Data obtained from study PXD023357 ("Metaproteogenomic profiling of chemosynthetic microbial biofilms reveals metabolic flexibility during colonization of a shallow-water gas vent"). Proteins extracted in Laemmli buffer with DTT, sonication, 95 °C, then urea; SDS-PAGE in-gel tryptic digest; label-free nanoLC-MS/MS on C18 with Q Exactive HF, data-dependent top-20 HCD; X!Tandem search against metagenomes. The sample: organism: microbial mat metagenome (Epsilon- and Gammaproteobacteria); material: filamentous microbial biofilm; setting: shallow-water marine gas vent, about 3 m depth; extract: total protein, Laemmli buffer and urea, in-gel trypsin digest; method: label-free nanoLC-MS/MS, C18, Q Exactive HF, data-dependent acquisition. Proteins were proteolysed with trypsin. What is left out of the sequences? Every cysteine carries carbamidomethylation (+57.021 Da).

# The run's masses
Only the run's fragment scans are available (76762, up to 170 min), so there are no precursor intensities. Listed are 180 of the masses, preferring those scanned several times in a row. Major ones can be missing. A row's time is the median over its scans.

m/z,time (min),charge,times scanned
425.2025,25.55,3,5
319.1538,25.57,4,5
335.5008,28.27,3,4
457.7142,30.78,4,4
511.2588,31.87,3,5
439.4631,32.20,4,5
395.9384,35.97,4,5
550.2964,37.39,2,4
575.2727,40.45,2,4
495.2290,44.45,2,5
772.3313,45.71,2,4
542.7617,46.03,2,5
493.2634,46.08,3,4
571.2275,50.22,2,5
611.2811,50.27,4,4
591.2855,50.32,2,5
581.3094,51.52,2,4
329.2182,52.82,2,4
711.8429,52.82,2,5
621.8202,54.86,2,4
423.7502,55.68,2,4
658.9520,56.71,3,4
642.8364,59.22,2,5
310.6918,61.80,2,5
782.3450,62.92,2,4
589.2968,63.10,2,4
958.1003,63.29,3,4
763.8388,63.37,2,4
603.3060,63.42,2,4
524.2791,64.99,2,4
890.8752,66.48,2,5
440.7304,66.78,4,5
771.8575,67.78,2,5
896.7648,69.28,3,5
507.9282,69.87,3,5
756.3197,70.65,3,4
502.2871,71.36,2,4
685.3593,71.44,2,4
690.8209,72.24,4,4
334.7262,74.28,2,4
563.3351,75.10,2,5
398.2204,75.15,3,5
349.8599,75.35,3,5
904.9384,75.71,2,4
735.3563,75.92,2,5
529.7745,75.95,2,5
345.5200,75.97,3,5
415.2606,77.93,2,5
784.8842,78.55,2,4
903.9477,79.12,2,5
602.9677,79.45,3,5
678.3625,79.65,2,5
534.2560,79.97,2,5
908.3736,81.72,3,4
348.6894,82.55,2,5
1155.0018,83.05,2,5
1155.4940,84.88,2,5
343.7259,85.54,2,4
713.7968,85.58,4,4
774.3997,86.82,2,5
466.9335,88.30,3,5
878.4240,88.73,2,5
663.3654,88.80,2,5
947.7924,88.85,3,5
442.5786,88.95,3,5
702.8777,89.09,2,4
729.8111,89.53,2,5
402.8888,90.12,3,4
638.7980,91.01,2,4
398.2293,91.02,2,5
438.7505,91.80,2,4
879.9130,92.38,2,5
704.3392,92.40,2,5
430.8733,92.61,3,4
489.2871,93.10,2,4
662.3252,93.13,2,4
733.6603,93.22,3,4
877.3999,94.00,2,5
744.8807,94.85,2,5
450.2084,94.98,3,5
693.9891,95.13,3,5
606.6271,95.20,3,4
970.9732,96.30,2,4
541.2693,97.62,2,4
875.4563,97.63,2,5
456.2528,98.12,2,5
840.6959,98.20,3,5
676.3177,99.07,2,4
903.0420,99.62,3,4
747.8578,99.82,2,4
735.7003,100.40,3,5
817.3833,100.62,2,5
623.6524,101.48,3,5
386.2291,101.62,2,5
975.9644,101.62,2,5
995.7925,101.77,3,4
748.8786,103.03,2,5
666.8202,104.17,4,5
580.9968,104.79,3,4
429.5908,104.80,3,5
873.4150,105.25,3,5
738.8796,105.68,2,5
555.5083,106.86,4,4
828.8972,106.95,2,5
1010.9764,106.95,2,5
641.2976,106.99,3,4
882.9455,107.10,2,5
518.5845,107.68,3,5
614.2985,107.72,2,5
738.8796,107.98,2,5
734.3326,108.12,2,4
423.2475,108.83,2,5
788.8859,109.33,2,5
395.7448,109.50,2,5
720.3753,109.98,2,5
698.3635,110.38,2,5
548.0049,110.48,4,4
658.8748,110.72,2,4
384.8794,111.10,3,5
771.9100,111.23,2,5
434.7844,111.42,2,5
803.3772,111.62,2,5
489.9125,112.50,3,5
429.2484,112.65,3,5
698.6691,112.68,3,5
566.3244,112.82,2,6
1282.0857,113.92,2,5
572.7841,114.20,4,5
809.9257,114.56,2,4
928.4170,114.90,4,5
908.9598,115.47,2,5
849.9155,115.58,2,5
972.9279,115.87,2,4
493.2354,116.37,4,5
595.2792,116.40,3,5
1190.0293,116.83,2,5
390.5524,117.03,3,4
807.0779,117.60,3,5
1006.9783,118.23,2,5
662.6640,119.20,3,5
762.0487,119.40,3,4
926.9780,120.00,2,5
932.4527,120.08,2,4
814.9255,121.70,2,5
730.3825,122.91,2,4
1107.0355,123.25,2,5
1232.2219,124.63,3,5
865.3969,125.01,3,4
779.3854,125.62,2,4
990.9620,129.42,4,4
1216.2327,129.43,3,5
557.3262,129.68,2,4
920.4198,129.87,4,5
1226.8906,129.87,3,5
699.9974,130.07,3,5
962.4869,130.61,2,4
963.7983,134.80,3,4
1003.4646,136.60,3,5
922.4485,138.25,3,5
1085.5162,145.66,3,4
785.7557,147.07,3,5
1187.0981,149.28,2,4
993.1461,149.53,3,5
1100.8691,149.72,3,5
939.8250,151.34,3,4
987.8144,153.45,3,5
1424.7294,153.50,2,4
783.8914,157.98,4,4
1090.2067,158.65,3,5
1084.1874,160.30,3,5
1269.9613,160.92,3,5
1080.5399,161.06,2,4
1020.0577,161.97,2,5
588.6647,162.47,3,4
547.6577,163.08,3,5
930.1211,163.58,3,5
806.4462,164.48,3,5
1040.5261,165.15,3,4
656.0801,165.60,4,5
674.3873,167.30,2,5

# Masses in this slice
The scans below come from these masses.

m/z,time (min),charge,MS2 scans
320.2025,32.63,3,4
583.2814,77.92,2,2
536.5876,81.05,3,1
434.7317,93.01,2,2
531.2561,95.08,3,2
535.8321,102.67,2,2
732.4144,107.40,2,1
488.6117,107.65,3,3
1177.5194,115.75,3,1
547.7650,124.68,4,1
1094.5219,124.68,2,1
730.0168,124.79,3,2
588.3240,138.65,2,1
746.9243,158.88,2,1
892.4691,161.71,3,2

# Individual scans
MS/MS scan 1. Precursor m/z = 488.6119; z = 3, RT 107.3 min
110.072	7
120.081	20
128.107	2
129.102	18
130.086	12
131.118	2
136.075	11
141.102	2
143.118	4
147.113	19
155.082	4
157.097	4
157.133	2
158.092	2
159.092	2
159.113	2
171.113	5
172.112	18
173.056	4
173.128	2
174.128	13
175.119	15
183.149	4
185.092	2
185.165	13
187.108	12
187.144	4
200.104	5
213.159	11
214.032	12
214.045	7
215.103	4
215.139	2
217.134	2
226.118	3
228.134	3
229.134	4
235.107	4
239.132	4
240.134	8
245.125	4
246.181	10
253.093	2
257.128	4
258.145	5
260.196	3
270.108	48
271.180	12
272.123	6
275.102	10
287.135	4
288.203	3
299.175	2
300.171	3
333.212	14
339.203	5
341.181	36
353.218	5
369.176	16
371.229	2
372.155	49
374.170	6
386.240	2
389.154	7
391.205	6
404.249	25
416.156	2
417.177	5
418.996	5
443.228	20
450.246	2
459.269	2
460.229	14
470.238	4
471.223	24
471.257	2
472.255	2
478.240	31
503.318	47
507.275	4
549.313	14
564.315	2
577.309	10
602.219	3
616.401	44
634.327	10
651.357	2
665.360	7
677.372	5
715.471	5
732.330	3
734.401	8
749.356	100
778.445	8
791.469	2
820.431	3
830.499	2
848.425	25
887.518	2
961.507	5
Matched peaks: 147.113 -> y1 +K, 246.181 -> y2 +V, 333.212 -> y3 +S, 404.249 -> y4 +A, 503.318 -> y5 +V, 616.401 -> y6 +I, 715.471 -> y7 +V, 830.499 -> y8 +D, 887.518 -> y9 +G, 391.205 -> b3 +RYA, 478.240 -> b4 +S, 577.309 -> b5 +V, 634.327 -> b6 +G, 749.356 -> b7 +D, 848.425 -> b8 +V, 961.507 -> b9 +I, 129.102 -> y1-H2O, 130.086 -> y1-NH3, 386.240 -> y4-H2O, 564.315 -> y12-NH3²⁺, 460.229 -> b4-H2O, 732.330 -> b7-NH3, 472.255 -> b9-H2O²⁺, 450.246 -> a4, 549.313 -> a5, 820.431 -> a8, 143.118 -> internal VA-CO, 157.097 -> internal VG, 159.113 -> internal SV-CO, 171.113 -> internal VA, 173.056 -> internal GD, 185.165 -> internal VI-CO, 187.108 -> internal SV, 213.159 -> internal VI, 215.103 -> internal DV, 235.107 -> internal YA, 240.134 -> internal ASV-H2O, 258.145 -> internal ASV, 272.123 -> internal VGD, 371.229 -> internal IVAS, 136.075 -> Y immonium
Best candidate: RYASVGDVIVASVK (confidence 99%)

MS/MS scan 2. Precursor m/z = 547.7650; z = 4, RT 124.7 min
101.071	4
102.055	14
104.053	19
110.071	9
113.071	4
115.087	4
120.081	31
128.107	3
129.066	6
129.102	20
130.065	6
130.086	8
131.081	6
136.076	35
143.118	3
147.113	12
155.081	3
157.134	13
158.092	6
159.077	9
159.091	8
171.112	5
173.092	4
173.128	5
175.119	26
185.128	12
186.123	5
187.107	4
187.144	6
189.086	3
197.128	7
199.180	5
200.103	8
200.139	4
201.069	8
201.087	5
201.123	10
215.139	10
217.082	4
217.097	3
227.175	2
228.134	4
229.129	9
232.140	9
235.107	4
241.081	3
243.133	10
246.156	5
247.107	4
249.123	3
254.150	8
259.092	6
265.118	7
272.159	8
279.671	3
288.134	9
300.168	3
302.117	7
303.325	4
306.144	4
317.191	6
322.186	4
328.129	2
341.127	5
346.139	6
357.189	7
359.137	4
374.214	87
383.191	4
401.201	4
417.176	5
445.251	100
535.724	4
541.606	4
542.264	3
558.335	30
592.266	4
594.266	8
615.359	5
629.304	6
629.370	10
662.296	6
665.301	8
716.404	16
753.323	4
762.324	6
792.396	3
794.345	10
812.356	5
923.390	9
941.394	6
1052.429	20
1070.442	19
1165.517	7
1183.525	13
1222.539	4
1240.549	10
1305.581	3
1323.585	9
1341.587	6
Matched peaks: 175.119 -> y1 +R, 246.156 -> y2 +A, 317.191 -> y3 +A, 374.214 -> y4 +G, 445.251 -> y5 +A, 558.335 -> y6 +I, 279.671 -> y6²⁺, 629.370 -> y7 +A, 716.404 -> y8 +S, 812.356 -> b6, 941.394 -> b7 +E, 1070.442 -> b8 +E, 535.724 -> b8²⁺, 1183.525 -> b9 +L, 592.266 -> b9²⁺, 1240.549 -> b10 +G, 1341.587 -> b11 +T, 158.092 -> y1-NH3, 229.129 -> y2-NH3, 300.168 -> y3-NH3, 357.189 -> y4-NH3, 594.266 -> b4-H2O, 665.301 -> b5-H2O, 794.345 -> b6-H2O, 923.390 -> b7-H2O, 1052.429 -> b8-H2O, 1165.517 -> b9-H2O, 1222.539 -> b10-H2O, 1323.585 -> b11-H2O, 662.296 -> b11-H2O²⁺, 102.055 -> a1, 265.118 -> a2, 101.071 -> internal AG-CO, 129.066 -> internal AG, 131.081 -> internal GT-CO, 143.118 -> internal LG-CO, 157.134 -> internal AI-CO, 159.077 -> internal GT, 171.112 -> internal LG, 173.092 -> internal AE-CO, 185.128 -> internal AI, 200.103 -> internal AGA, 201.087 -> internal AE, 215.139 -> internal EL-CO, 241.081 -> internal EE-H2O, 243.133 -> internal EL, 254.150 -> internal LGT-H2O, 259.092 -> internal EE, 272.159 -> internal LGT, 401.201 -> internal ELGT, 104.053 -> M immonium, 136.076 -> Y immonium
Best candidate: EYYRAEEELGTMSAIAGAAR (confidence 99%)

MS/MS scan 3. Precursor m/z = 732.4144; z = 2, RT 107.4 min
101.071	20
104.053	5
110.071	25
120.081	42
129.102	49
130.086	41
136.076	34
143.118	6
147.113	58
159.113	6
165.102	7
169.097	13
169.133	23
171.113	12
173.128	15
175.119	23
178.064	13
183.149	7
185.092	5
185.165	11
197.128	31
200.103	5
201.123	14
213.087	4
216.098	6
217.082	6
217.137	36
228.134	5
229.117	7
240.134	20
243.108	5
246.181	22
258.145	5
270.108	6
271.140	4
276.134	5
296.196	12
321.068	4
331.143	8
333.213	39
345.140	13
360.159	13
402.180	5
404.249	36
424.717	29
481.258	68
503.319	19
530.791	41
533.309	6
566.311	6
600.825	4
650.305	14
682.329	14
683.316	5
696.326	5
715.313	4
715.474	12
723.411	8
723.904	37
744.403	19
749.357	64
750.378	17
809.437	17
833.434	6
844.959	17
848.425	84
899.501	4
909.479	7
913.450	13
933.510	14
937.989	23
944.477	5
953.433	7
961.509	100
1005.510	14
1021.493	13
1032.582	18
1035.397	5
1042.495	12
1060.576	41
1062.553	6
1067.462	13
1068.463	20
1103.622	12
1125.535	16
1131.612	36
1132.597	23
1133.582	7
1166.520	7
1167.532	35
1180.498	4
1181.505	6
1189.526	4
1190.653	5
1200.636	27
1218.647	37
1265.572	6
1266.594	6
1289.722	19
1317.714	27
The same neutral mass as scan 1, at another charge and at about the same time. Shared peaks include that scan's b8, b9, y1, y2, y3, y4, y5 and y7.
Matched peaks: 147.113 -> y1 +K, 246.181 -> y2 +V, 333.213 -> y3 +S, 404.249 -> y4 +A, 503.319 -> y5 +V, 715.474 -> y7 +VI, 749.357 -> b7, 848.425 -> b8 +V, 424.717 -> b8²⁺, 961.509 -> b9 +I, 481.258 -> b9²⁺, 1060.576 -> b10 +V, 530.791 -> b10²⁺, 1131.612 -> b11 +A, 566.311 -> b11²⁺, 1218.647 -> b12 +S, 1317.714 -> b13 +V, 129.102 -> y1-H2O, 130.086 -> y1-NH3, 944.477 -> b9-NH3, 1200.636 -> b12-H2O, 600.825 -> b12-H2O²⁺, 933.510 -> a9, 1032.582 -> a10, 1103.622 -> a11, 1190.653 -> a12, 1289.722 -> a13, 723.411 -> parent-H2O²⁺, 723.904 -> parent-NH3²⁺, 143.118 -> internal VA-CO, 171.113 -> internal VA, 240.134 -> internal ASV-H2O, 258.145 -> internal ASV, 136.076 -> Y immonium
Best candidate: RYASVGDVIVASVK (confidence 99%)

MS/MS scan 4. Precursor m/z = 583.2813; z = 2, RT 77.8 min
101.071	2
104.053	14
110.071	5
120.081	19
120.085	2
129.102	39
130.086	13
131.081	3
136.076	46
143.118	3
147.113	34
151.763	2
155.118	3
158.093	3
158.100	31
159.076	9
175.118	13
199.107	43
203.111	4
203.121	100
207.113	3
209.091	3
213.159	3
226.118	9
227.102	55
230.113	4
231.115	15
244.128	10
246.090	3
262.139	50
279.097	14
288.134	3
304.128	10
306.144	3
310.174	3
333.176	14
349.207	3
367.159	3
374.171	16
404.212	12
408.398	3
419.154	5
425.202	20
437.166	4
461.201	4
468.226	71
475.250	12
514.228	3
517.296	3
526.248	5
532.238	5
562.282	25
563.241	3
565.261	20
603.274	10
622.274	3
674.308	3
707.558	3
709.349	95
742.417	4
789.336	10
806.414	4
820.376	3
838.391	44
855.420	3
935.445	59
Matched peaks: 147.113 -> y1 +K, 262.139 -> y2 +D, 333.176 -> y3 +A, 404.212 -> y4 +A, 475.250 -> y5 +A, 562.282 -> y6 +S, 709.349 -> y7 +F, 838.391 -> y8 +E, 935.445 -> y9 +P, 468.226 -> y9²⁺, 231.115 -> b2 +MV, 129.102 -> y1-H2O, 130.086 -> y1-NH3, 244.128 -> y2-H2O, 820.376 -> y8-H2O, 203.121 -> a2, 131.081 -> internal SA-CO, 159.076 -> internal SA, 199.107 -> internal PE-CO, 209.091 -> internal PE-H2O, 227.102 -> internal PE, 230.113 -> internal SAA, 288.134 -> internal FSA-H2O, 306.144 -> internal FSA, 374.171 -> internal PEF, 461.201 -> internal PEFS, 532.238 -> internal PEFSA, 603.274 -> internal PEFSAA, 104.053 -> M immonium, 120.081 -> F immonium
Best candidate: MVPEFSAAADK (confidence 99%)

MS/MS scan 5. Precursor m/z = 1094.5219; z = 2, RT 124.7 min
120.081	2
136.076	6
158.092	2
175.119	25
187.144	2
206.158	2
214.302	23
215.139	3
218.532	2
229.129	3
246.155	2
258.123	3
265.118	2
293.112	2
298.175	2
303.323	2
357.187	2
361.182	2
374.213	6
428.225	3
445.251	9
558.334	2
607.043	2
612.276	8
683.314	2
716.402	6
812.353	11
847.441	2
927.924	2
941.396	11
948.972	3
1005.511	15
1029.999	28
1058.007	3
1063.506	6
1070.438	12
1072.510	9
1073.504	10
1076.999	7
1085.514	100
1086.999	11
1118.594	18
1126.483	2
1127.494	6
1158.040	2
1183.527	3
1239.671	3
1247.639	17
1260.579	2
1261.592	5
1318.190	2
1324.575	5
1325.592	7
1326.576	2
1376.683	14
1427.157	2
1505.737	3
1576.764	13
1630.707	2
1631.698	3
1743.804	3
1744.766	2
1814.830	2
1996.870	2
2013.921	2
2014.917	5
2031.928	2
The same neutral mass as scan 2, in a different charge state and at about the same time. Shared peaks include that scan's b8, b9, y1, y2, y4, y5, y6 and y8.
Matched peaks: 175.119 -> y1 +R, 246.155 -> y2 +A, 374.213 -> y4 +GA, 445.251 -> y5 +A, 558.334 -> y6 +I, 716.402 -> y8 +SA, 847.441 -> y9 +M, 1005.511 -> y11 +GT, 1118.594 -> y12 +L, 1247.639 -> y13 +E, 1376.683 -> y14 +E, 1505.737 -> y15 +E, 1576.764 -> y16 +A, 1029.999 -> y19²⁺ +YYR, 293.112 -> b2 +EY, 612.276 -> b4 +YR, 683.314 -> b5 +A, 812.353 -> b6 +E, 941.396 -> b7 +E, 1070.438 -> b8 +E, 1183.527 -> b9 +L, 1630.707 -> b14, 1743.804 -> b15 +I, 1814.830 -> b16 +A, 2013.921 -> b19 +GAA, 158.092 -> y1-NH3, 229.129 -> y2-NH3, 357.187 -> y4-NH3, 428.225 -> y5-NH3, 1324.575 -> b11-NH3, 927.924 -> b17-NH3²⁺, 1996.870 -> b19-NH3, 265.118 -> a2, 1085.514 -> parent-H2O²⁺, 136.076 -> Y immonium, 1631.698 -> b14 M+1, 2014.917 -> b19 M+1
Best candidate: EYYRAEEELGTMSAIAGAAR (confidence 99%)

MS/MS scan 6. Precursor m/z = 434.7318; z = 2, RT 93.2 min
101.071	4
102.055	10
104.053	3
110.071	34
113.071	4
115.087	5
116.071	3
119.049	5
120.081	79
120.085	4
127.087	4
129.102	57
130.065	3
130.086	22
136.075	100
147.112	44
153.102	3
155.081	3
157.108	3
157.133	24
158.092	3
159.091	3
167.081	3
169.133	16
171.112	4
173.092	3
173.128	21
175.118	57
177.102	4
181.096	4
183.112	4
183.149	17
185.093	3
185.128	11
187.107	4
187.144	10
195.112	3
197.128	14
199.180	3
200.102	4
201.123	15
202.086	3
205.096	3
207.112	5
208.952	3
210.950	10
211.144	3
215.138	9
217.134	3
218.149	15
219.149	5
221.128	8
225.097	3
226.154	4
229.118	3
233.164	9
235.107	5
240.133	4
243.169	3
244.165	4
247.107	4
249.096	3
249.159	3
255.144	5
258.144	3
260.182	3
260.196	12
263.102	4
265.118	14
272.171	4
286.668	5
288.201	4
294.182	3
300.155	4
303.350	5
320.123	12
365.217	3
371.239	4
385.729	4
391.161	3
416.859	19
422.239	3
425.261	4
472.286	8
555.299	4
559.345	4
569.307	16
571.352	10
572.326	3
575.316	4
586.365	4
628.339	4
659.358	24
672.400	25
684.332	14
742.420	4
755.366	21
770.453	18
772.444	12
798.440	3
Matched peaks: 147.112 -> y1 +K, 218.149 -> y2 +A, 365.217 -> y3 +F, 422.239 -> y4 +G, 569.307 -> y5 +F, 684.332 -> y6 +D, 755.366 -> y7 +A, 185.128 -> b2 +LA, 300.155 -> b3 +D, 129.102 -> y1-H2O, 130.086 -> y1-NH3, 201.123 -> y2-NH3, 157.133 -> a2, 320.123 -> internal DFG, 391.161 -> internal ADFG, 120.081 -> F immonium
Best candidate: LADFGFAK (confidence 50%); alternatively IADFGFAK (confidence 50%)
The sequence fits with Ile and with Leu.

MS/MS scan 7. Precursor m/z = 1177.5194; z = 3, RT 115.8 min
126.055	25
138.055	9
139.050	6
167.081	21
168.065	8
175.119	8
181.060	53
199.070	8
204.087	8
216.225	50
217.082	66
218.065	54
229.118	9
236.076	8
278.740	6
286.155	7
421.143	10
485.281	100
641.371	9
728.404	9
Matched peaks: no ion series assigned
Best candidate: no peptide assigned

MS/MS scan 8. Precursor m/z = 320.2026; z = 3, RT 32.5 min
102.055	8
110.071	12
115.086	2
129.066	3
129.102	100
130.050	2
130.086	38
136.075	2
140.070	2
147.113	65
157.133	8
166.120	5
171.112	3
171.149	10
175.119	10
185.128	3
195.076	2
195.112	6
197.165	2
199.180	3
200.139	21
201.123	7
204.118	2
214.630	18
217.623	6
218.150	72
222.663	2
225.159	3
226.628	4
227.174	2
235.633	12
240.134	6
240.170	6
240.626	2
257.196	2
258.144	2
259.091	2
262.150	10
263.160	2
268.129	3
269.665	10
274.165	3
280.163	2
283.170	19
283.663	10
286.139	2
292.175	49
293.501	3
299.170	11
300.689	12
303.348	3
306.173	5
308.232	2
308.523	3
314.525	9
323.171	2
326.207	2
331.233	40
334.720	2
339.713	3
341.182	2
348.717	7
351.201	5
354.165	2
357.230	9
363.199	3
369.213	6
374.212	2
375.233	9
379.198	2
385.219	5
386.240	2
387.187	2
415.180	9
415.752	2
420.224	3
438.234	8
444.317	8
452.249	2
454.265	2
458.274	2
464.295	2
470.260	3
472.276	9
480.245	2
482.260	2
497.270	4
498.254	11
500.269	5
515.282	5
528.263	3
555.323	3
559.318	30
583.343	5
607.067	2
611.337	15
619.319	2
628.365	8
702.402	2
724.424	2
Matched peaks: 147.113 -> y1 +K, 218.150 -> y2 +A, 331.233 -> y3 +L, 166.120 -> y3²⁺, 444.317 -> y4 +L, 222.663 -> y4²⁺, 702.402 -> y6 +EE, 415.752 -> y7²⁺ +K, 257.196 -> b2 +KK, 129.102 -> b2²⁺, 386.240 -> b3 +E, 515.282 -> b4 +E, 258.144 -> b4²⁺, 628.365 -> b5 +L, 130.086 -> y1-NH3, 200.139 -> y2-H2O, 201.123 -> y2-NH3, 240.170 -> b2-NH3, 369.213 -> b3-NH3, 497.270 -> b4-H2O, 498.254 -> b4-NH3, 611.337 -> b5-NH3, 306.173 -> b5-NH3²⁺, 724.424 -> b6-NH3, 314.525 -> parent-NH3³⁺, 157.133 -> internal LA-CO, 185.128 -> internal LA, 199.180 -> internal LL-CO, 227.174 -> internal LL, 259.091 -> internal EE, 387.187 -> internal KEE, 500.269 -> internal KEEL, 102.055 -> E immonium
Best candidate: KKEELLAK (confidence 99%)

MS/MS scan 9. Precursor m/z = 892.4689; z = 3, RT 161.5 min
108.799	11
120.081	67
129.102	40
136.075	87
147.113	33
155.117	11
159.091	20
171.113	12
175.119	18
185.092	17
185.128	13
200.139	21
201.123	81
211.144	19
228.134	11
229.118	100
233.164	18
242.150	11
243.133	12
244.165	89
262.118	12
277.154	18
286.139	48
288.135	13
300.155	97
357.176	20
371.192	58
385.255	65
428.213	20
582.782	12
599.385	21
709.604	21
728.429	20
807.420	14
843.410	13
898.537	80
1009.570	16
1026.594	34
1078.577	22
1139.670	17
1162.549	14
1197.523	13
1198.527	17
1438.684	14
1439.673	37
Matched peaks: 175.119 -> y1 +R, 385.255 -> y3 +PL, 599.385 -> y5 +TL, 728.429 -> y6 +E, 898.537 -> y8 +GI, 1026.594 -> y9 +Q, 1139.670 -> y10 +I, 229.118 -> b2 +DL, 286.139 -> b3 +G, 357.176 -> b4 +A, 1009.570 -> y9-NH3, 201.123 -> a2, 171.113 -> internal LG, 211.144 -> internal LP, 242.150 -> internal IQ, 243.133 -> internal IE, 277.154 -> internal LY, 300.155 -> internal GIE, 428.213 -> internal QGIE, 120.081 -> F immonium, 136.075 -> Y immonium, 159.091 -> W immonium
Best candidate: DLGATPAPFN[+0.9840]SWLYIQGIETLPLR picked at isotope +2 (confidence 85%)

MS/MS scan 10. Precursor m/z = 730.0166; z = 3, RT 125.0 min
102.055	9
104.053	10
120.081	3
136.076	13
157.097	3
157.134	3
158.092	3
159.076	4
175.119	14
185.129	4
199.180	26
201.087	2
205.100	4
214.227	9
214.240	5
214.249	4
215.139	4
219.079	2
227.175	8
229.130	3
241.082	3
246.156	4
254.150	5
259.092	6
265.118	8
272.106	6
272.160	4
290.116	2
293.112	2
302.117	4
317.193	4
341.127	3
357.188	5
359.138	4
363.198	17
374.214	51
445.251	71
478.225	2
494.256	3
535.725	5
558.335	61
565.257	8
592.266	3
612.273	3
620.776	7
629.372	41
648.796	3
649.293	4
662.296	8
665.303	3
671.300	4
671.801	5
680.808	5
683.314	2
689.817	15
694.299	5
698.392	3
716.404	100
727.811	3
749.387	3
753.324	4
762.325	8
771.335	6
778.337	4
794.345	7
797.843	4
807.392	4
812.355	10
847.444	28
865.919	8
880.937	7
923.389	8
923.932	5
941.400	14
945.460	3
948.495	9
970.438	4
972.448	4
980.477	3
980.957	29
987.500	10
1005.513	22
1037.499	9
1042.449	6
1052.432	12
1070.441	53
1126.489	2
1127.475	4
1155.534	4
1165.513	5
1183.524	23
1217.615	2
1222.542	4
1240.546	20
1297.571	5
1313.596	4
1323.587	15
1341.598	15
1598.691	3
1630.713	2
Same neutral mass as scan 5, at another charge and at about the same time. Recurring here: scan 5's y1, y2, y4, y5, y6, y8, y9 and y11.
Matched peaks: 175.119 -> y1 +R, 246.156 -> y2 +A, 317.193 -> y3 +A, 374.214 -> y4 +G, 445.251 -> y5 +A, 558.335 -> y6 +I, 629.372 -> y7 +A, 716.404 -> y8 +S, 847.444 -> y9 +M, 948.495 -> y10 +T, 1005.513 -> y11 +G, 293.112 -> b2 +EY, 612.273 -> b4 +YR, 683.314 -> b5 +A, 812.355 -> b6 +E, 941.400 -> b7 +E, 1070.441 -> b8 +E, 535.725 -> b8²⁺, 1183.524 -> b9 +L, 592.266 -> b9²⁺, 1240.546 -> b10 +G, 620.776 -> b10²⁺, 1341.598 -> b11 +T, 671.300 -> b11²⁺, 1630.713 -> b14 +MSA, 158.092 -> y1-NH3, 229.130 -> y2-NH3, 357.188 -> y4-NH3, 698.392 -> y8-H2O, 987.500 -> y11-H2O, 494.256 -> y11-H2O²⁺, 665.303 -> b5-H2O, 794.345 -> b6-H2O, 923.389 -> b7-H2O, 1052.432 -> b8-H2O, 1165.513 -> b9-H2O, 1222.542 -> b10-H2O, 1323.587 -> b11-H2O, 662.296 -> b11-H2O²⁺, 727.811 -> b12-H2O²⁺, 771.335 -> b13-H2O²⁺, 102.055 -> a1, 265.118 -> a2, 1042.449 -> a8, 1155.534 -> a9, 1313.596 -> a11, 157.134 -> internal AI-CO, 159.076 -> internal GT, 185.129 -> internal AI, 201.087 -> internal AE, 219.079 -> internal MS, 241.082 -> internal EE-H2O, 254.150 -> internal LGT-H2O, 259.092 -> internal EE, 272.106 -> internal GTM-H2O, 272.160 -> internal LGT, 290.116 -> internal GTM, 104.053 -> M immonium, 136.076 -> Y immonium, 671.801 -> b11²⁺ M+1
Best candidate: EYYRAEEELGTMSAIAGAAR (confidence 99%)

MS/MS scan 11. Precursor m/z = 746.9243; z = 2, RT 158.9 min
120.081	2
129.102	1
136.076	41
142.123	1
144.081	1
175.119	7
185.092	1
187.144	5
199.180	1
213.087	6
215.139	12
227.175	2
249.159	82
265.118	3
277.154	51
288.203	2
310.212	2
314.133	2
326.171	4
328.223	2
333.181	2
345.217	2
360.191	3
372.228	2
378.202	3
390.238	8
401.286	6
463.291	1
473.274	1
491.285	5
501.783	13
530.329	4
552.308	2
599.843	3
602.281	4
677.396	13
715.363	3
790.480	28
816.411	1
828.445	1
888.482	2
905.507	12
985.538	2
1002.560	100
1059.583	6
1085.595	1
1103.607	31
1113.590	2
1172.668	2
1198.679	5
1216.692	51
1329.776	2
Matched peaks: 175.119 -> y1 +R, 288.203 -> y2 +L, 401.286 -> y3 +I, 530.329 -> y4 +E, 677.396 -> y5 +F, 790.480 -> y6 +I, 905.507 -> y7 +D, 1002.560 -> y8 +P, 501.783 -> y8²⁺, 1103.607 -> y9 +T, 552.308 -> y9²⁺, 1216.692 -> y10 +L, 1329.776 -> y11 +I, 277.154 -> b2 +YI, 390.238 -> b3 +L, 491.285 -> b4 +T, 888.482 -> y7-NH3, 985.538 -> y8-NH3, 1085.595 -> y9-H2O, 1198.679 -> y10-H2O, 599.843 -> y10-H2O²⁺, 372.228 -> b3-H2O, 473.274 -> b4-H2O, 249.159 -> a2, 463.291 -> a4, 185.092 -> internal PD-CO, 187.144 -> internal LT-CO, 199.180 -> internal IL-CO, 213.087 -> internal PD, 215.139 -> internal LT, 227.175 -> internal IL, 310.212 -> internal ILT-H2O, 314.133 -> internal TPD, 326.171 -> internal PDI, 328.223 -> internal ILT, 602.281 -> internal PDIFE, 715.363 -> internal PDIFEI, 120.081 -> F immonium, 136.076 -> Y immonium
Best candidate: YILTPDIFEILR (confidence 99%)

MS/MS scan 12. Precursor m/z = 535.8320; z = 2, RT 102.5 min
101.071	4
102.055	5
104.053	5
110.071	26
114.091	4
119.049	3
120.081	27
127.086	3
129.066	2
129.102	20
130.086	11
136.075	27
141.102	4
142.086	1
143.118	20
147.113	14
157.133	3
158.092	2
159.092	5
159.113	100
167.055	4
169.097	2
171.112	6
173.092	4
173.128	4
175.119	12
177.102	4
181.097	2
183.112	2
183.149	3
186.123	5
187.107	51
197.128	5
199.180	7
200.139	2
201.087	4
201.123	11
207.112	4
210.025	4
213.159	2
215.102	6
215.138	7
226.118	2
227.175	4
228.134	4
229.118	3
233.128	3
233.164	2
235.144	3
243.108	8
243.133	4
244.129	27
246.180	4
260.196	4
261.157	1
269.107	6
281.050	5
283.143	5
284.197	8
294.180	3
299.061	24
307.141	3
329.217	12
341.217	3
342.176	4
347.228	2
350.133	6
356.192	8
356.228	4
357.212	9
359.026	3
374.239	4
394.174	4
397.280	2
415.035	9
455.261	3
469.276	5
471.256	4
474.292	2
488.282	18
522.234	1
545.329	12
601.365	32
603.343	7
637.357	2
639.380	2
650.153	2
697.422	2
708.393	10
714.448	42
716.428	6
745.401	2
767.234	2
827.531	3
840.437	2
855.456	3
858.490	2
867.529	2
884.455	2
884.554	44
Matched peaks: 147.113 -> y1 +K, 261.157 -> y2 +N, 488.282 -> y4 +LN, 601.365 -> y5 +L, 714.448 -> y6 +I, 827.531 -> y7 +I, 244.129 -> b2 +KD, 357.212 -> b3 +I, 129.102 -> y1-H2O, 130.086 -> y1-NH3, 471.256 -> y4-NH3, 697.422 -> y6-NH3, 226.118 -> b2-H2O, 329.217 -> a3, 341.217 -> internal LLN, 342.176 -> internal LNN, 455.261 -> internal LLNN
Best candidate: KDIILLNNK (confidence 70%); alternatively KDIILNLNK (confidence 10%)
The order of two neighbouring residues is in doubt.

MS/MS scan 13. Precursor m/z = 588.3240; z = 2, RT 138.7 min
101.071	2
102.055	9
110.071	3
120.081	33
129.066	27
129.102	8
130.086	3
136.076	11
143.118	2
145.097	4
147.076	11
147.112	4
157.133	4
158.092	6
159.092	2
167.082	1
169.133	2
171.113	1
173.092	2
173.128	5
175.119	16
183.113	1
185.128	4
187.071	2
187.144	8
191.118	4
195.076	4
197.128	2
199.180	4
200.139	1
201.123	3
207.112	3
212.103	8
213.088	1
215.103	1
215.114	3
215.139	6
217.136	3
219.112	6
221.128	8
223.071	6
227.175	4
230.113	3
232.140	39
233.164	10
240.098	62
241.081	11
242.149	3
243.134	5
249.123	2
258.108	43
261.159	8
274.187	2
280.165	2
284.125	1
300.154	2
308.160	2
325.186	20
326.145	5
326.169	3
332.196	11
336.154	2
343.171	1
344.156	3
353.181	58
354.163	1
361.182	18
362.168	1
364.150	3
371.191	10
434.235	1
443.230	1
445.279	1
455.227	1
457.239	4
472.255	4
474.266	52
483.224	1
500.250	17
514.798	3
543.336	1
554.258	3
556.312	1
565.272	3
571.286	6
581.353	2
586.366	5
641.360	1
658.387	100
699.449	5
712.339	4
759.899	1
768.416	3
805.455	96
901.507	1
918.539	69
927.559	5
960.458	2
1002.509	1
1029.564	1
Matched peaks: 175.119 -> y1 +R, 232.140 -> y2 +G, 361.182 -> y3 +E, 474.266 -> y4 +L, 658.387 -> y6 +AI, 805.455 -> y7 +F, 918.539 -> y8 +L, 258.108 -> b2 +EQ, 371.191 -> b3 +L, 158.092 -> y1-NH3, 215.114 -> y2-NH3, 343.171 -> y3-H2O, 344.156 -> y3-NH3, 457.239 -> y4-NH3, 641.360 -> y6-NH3, 901.507 -> y8-NH3, 1029.564 -> y9-NH3, 514.798 -> y9-H2O²⁺, 240.098 -> b2-H2O, 241.081 -> b2-NH3, 353.181 -> b3-H2O, 354.163 -> b3-NH3, 500.250 -> b4-H2O, 571.286 -> b5-H2O, 102.055 -> a1, 230.113 -> a2, 157.133 -> internal AI-CO, 185.128 -> internal AI, 187.071 -> internal EG, 191.118 -> internal FA-CO, 199.180 -> internal IL-CO, 215.139 -> internal LE-CO, 219.112 -> internal FA, 227.175 -> internal IL, 233.164 -> internal LF-CO, 242.149 -> internal QL, 243.134 -> internal LE, 261.159 -> internal LF, 300.154 -> internal LEG, 332.196 -> internal LFA, 445.279 -> internal LFAI, 101.071 -> Q immonium, 120.081 -> F immonium
Best candidate: EQLFAILEGR (confidence 99%)

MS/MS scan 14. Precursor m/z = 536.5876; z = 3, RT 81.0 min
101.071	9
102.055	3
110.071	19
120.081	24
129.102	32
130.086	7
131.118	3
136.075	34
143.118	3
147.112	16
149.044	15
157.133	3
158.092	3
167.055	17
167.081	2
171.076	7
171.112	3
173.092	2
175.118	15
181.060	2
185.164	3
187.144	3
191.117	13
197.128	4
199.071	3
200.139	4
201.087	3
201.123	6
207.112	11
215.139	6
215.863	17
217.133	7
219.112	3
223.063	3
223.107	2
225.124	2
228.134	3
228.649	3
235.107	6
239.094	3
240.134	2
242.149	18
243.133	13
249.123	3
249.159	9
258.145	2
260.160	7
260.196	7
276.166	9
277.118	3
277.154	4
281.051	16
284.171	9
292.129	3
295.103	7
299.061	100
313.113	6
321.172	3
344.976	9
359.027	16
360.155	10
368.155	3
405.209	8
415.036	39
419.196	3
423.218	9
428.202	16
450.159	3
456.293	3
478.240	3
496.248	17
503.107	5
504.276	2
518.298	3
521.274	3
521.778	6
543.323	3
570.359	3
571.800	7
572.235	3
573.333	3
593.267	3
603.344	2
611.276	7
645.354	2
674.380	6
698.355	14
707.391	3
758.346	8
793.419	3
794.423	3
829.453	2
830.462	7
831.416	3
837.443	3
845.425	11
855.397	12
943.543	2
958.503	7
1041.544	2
Matched peaks: 175.118 -> y1 +R, 276.166 -> y2 +T, 405.209 -> y3 +E, 504.276 -> y4 +V, 321.172 -> y5²⁺ +H, 698.355 -> y6 +G, 845.425 -> y7 +F, 423.218 -> y7²⁺, 958.503 -> y8 +L, 158.092 -> y1-NH3, 1041.544 -> y9-CH4SO, 199.071 -> b2-H2O, 313.113 -> b3-H2O, 593.267 -> b11-H2O²⁺, 102.055 -> a1, 110.071 -> H immonium, 120.081 -> F immonium
Best candidate: ESNATM[+15.9949]LFGHVETR (confidence 99%)

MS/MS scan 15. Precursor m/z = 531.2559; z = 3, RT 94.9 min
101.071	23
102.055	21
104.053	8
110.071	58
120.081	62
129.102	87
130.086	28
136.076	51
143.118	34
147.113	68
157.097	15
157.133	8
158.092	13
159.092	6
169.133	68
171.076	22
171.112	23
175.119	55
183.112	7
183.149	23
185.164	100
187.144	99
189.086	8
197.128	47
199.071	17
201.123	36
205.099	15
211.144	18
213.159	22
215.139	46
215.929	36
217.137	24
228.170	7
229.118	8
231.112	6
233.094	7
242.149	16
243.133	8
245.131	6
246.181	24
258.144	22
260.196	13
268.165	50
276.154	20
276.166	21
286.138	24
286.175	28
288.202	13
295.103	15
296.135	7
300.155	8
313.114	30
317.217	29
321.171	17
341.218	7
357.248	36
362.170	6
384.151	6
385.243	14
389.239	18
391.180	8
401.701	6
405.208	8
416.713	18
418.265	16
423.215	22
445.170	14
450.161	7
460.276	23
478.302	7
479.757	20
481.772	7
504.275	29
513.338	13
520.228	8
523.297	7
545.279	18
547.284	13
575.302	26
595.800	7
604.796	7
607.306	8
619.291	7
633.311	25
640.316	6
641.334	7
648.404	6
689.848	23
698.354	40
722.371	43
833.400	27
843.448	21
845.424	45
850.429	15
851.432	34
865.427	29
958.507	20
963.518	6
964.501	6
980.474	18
Compared with scan 14, this peptide measures about 16.00 Da lighter. The peaks in common include scan 14's y2, y3, y4, y5²⁺, y6, y7, y7²⁺ and y8.
Matched peaks: 175.119 -> y1 +R, 276.166 -> y2 +T, 405.208 -> y3 +E, 504.275 -> y4 +V, 641.334 -> y5 +H, 321.171 -> y5²⁺, 698.354 -> y6 +G, 845.424 -> y7 +F, 423.215 -> y7²⁺, 958.507 -> y8 +L, 479.757 -> y8²⁺, 545.279 -> y9²⁺ +M, 595.800 -> y10²⁺ +T, 158.092 -> y1-NH3, 199.071 -> b2-H2O, 313.114 -> b3-H2O, 384.151 -> b4-H2O, 102.055 -> a1, 189.086 -> a2, 104.053 -> M immonium, 110.071 -> H immonium, 120.081 -> F immonium
Best candidate: ESNATMLFGHVETR (confidence 99%)

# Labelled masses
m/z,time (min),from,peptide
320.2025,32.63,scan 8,KKEELLAK
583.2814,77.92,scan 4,MVPEFSAAADK
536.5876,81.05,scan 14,ESNATM[+15.9949]LFGHVETR
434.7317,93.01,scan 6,LADFGFAK (I or L uncertain)
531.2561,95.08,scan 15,ESNATMLFGHVETR
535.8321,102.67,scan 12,KDIILLNNK (uncertain)
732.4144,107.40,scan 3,RYASVGDVIVASVK
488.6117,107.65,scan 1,RYASVGDVIVASVK
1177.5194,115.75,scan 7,unknown
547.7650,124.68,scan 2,EYYRAEEELGTMSAIAGAAR
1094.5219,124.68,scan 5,EYYRAEEELGTMSAIAGAAR
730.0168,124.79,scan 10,EYYRAEEELGTMSAIAGAAR
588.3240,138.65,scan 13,EQLFAILEGR
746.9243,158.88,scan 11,YILTPDIFEILR
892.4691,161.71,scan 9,DLGATPAPFN[+0.9840]SWLYIQGIETLPLR picked at isotope +2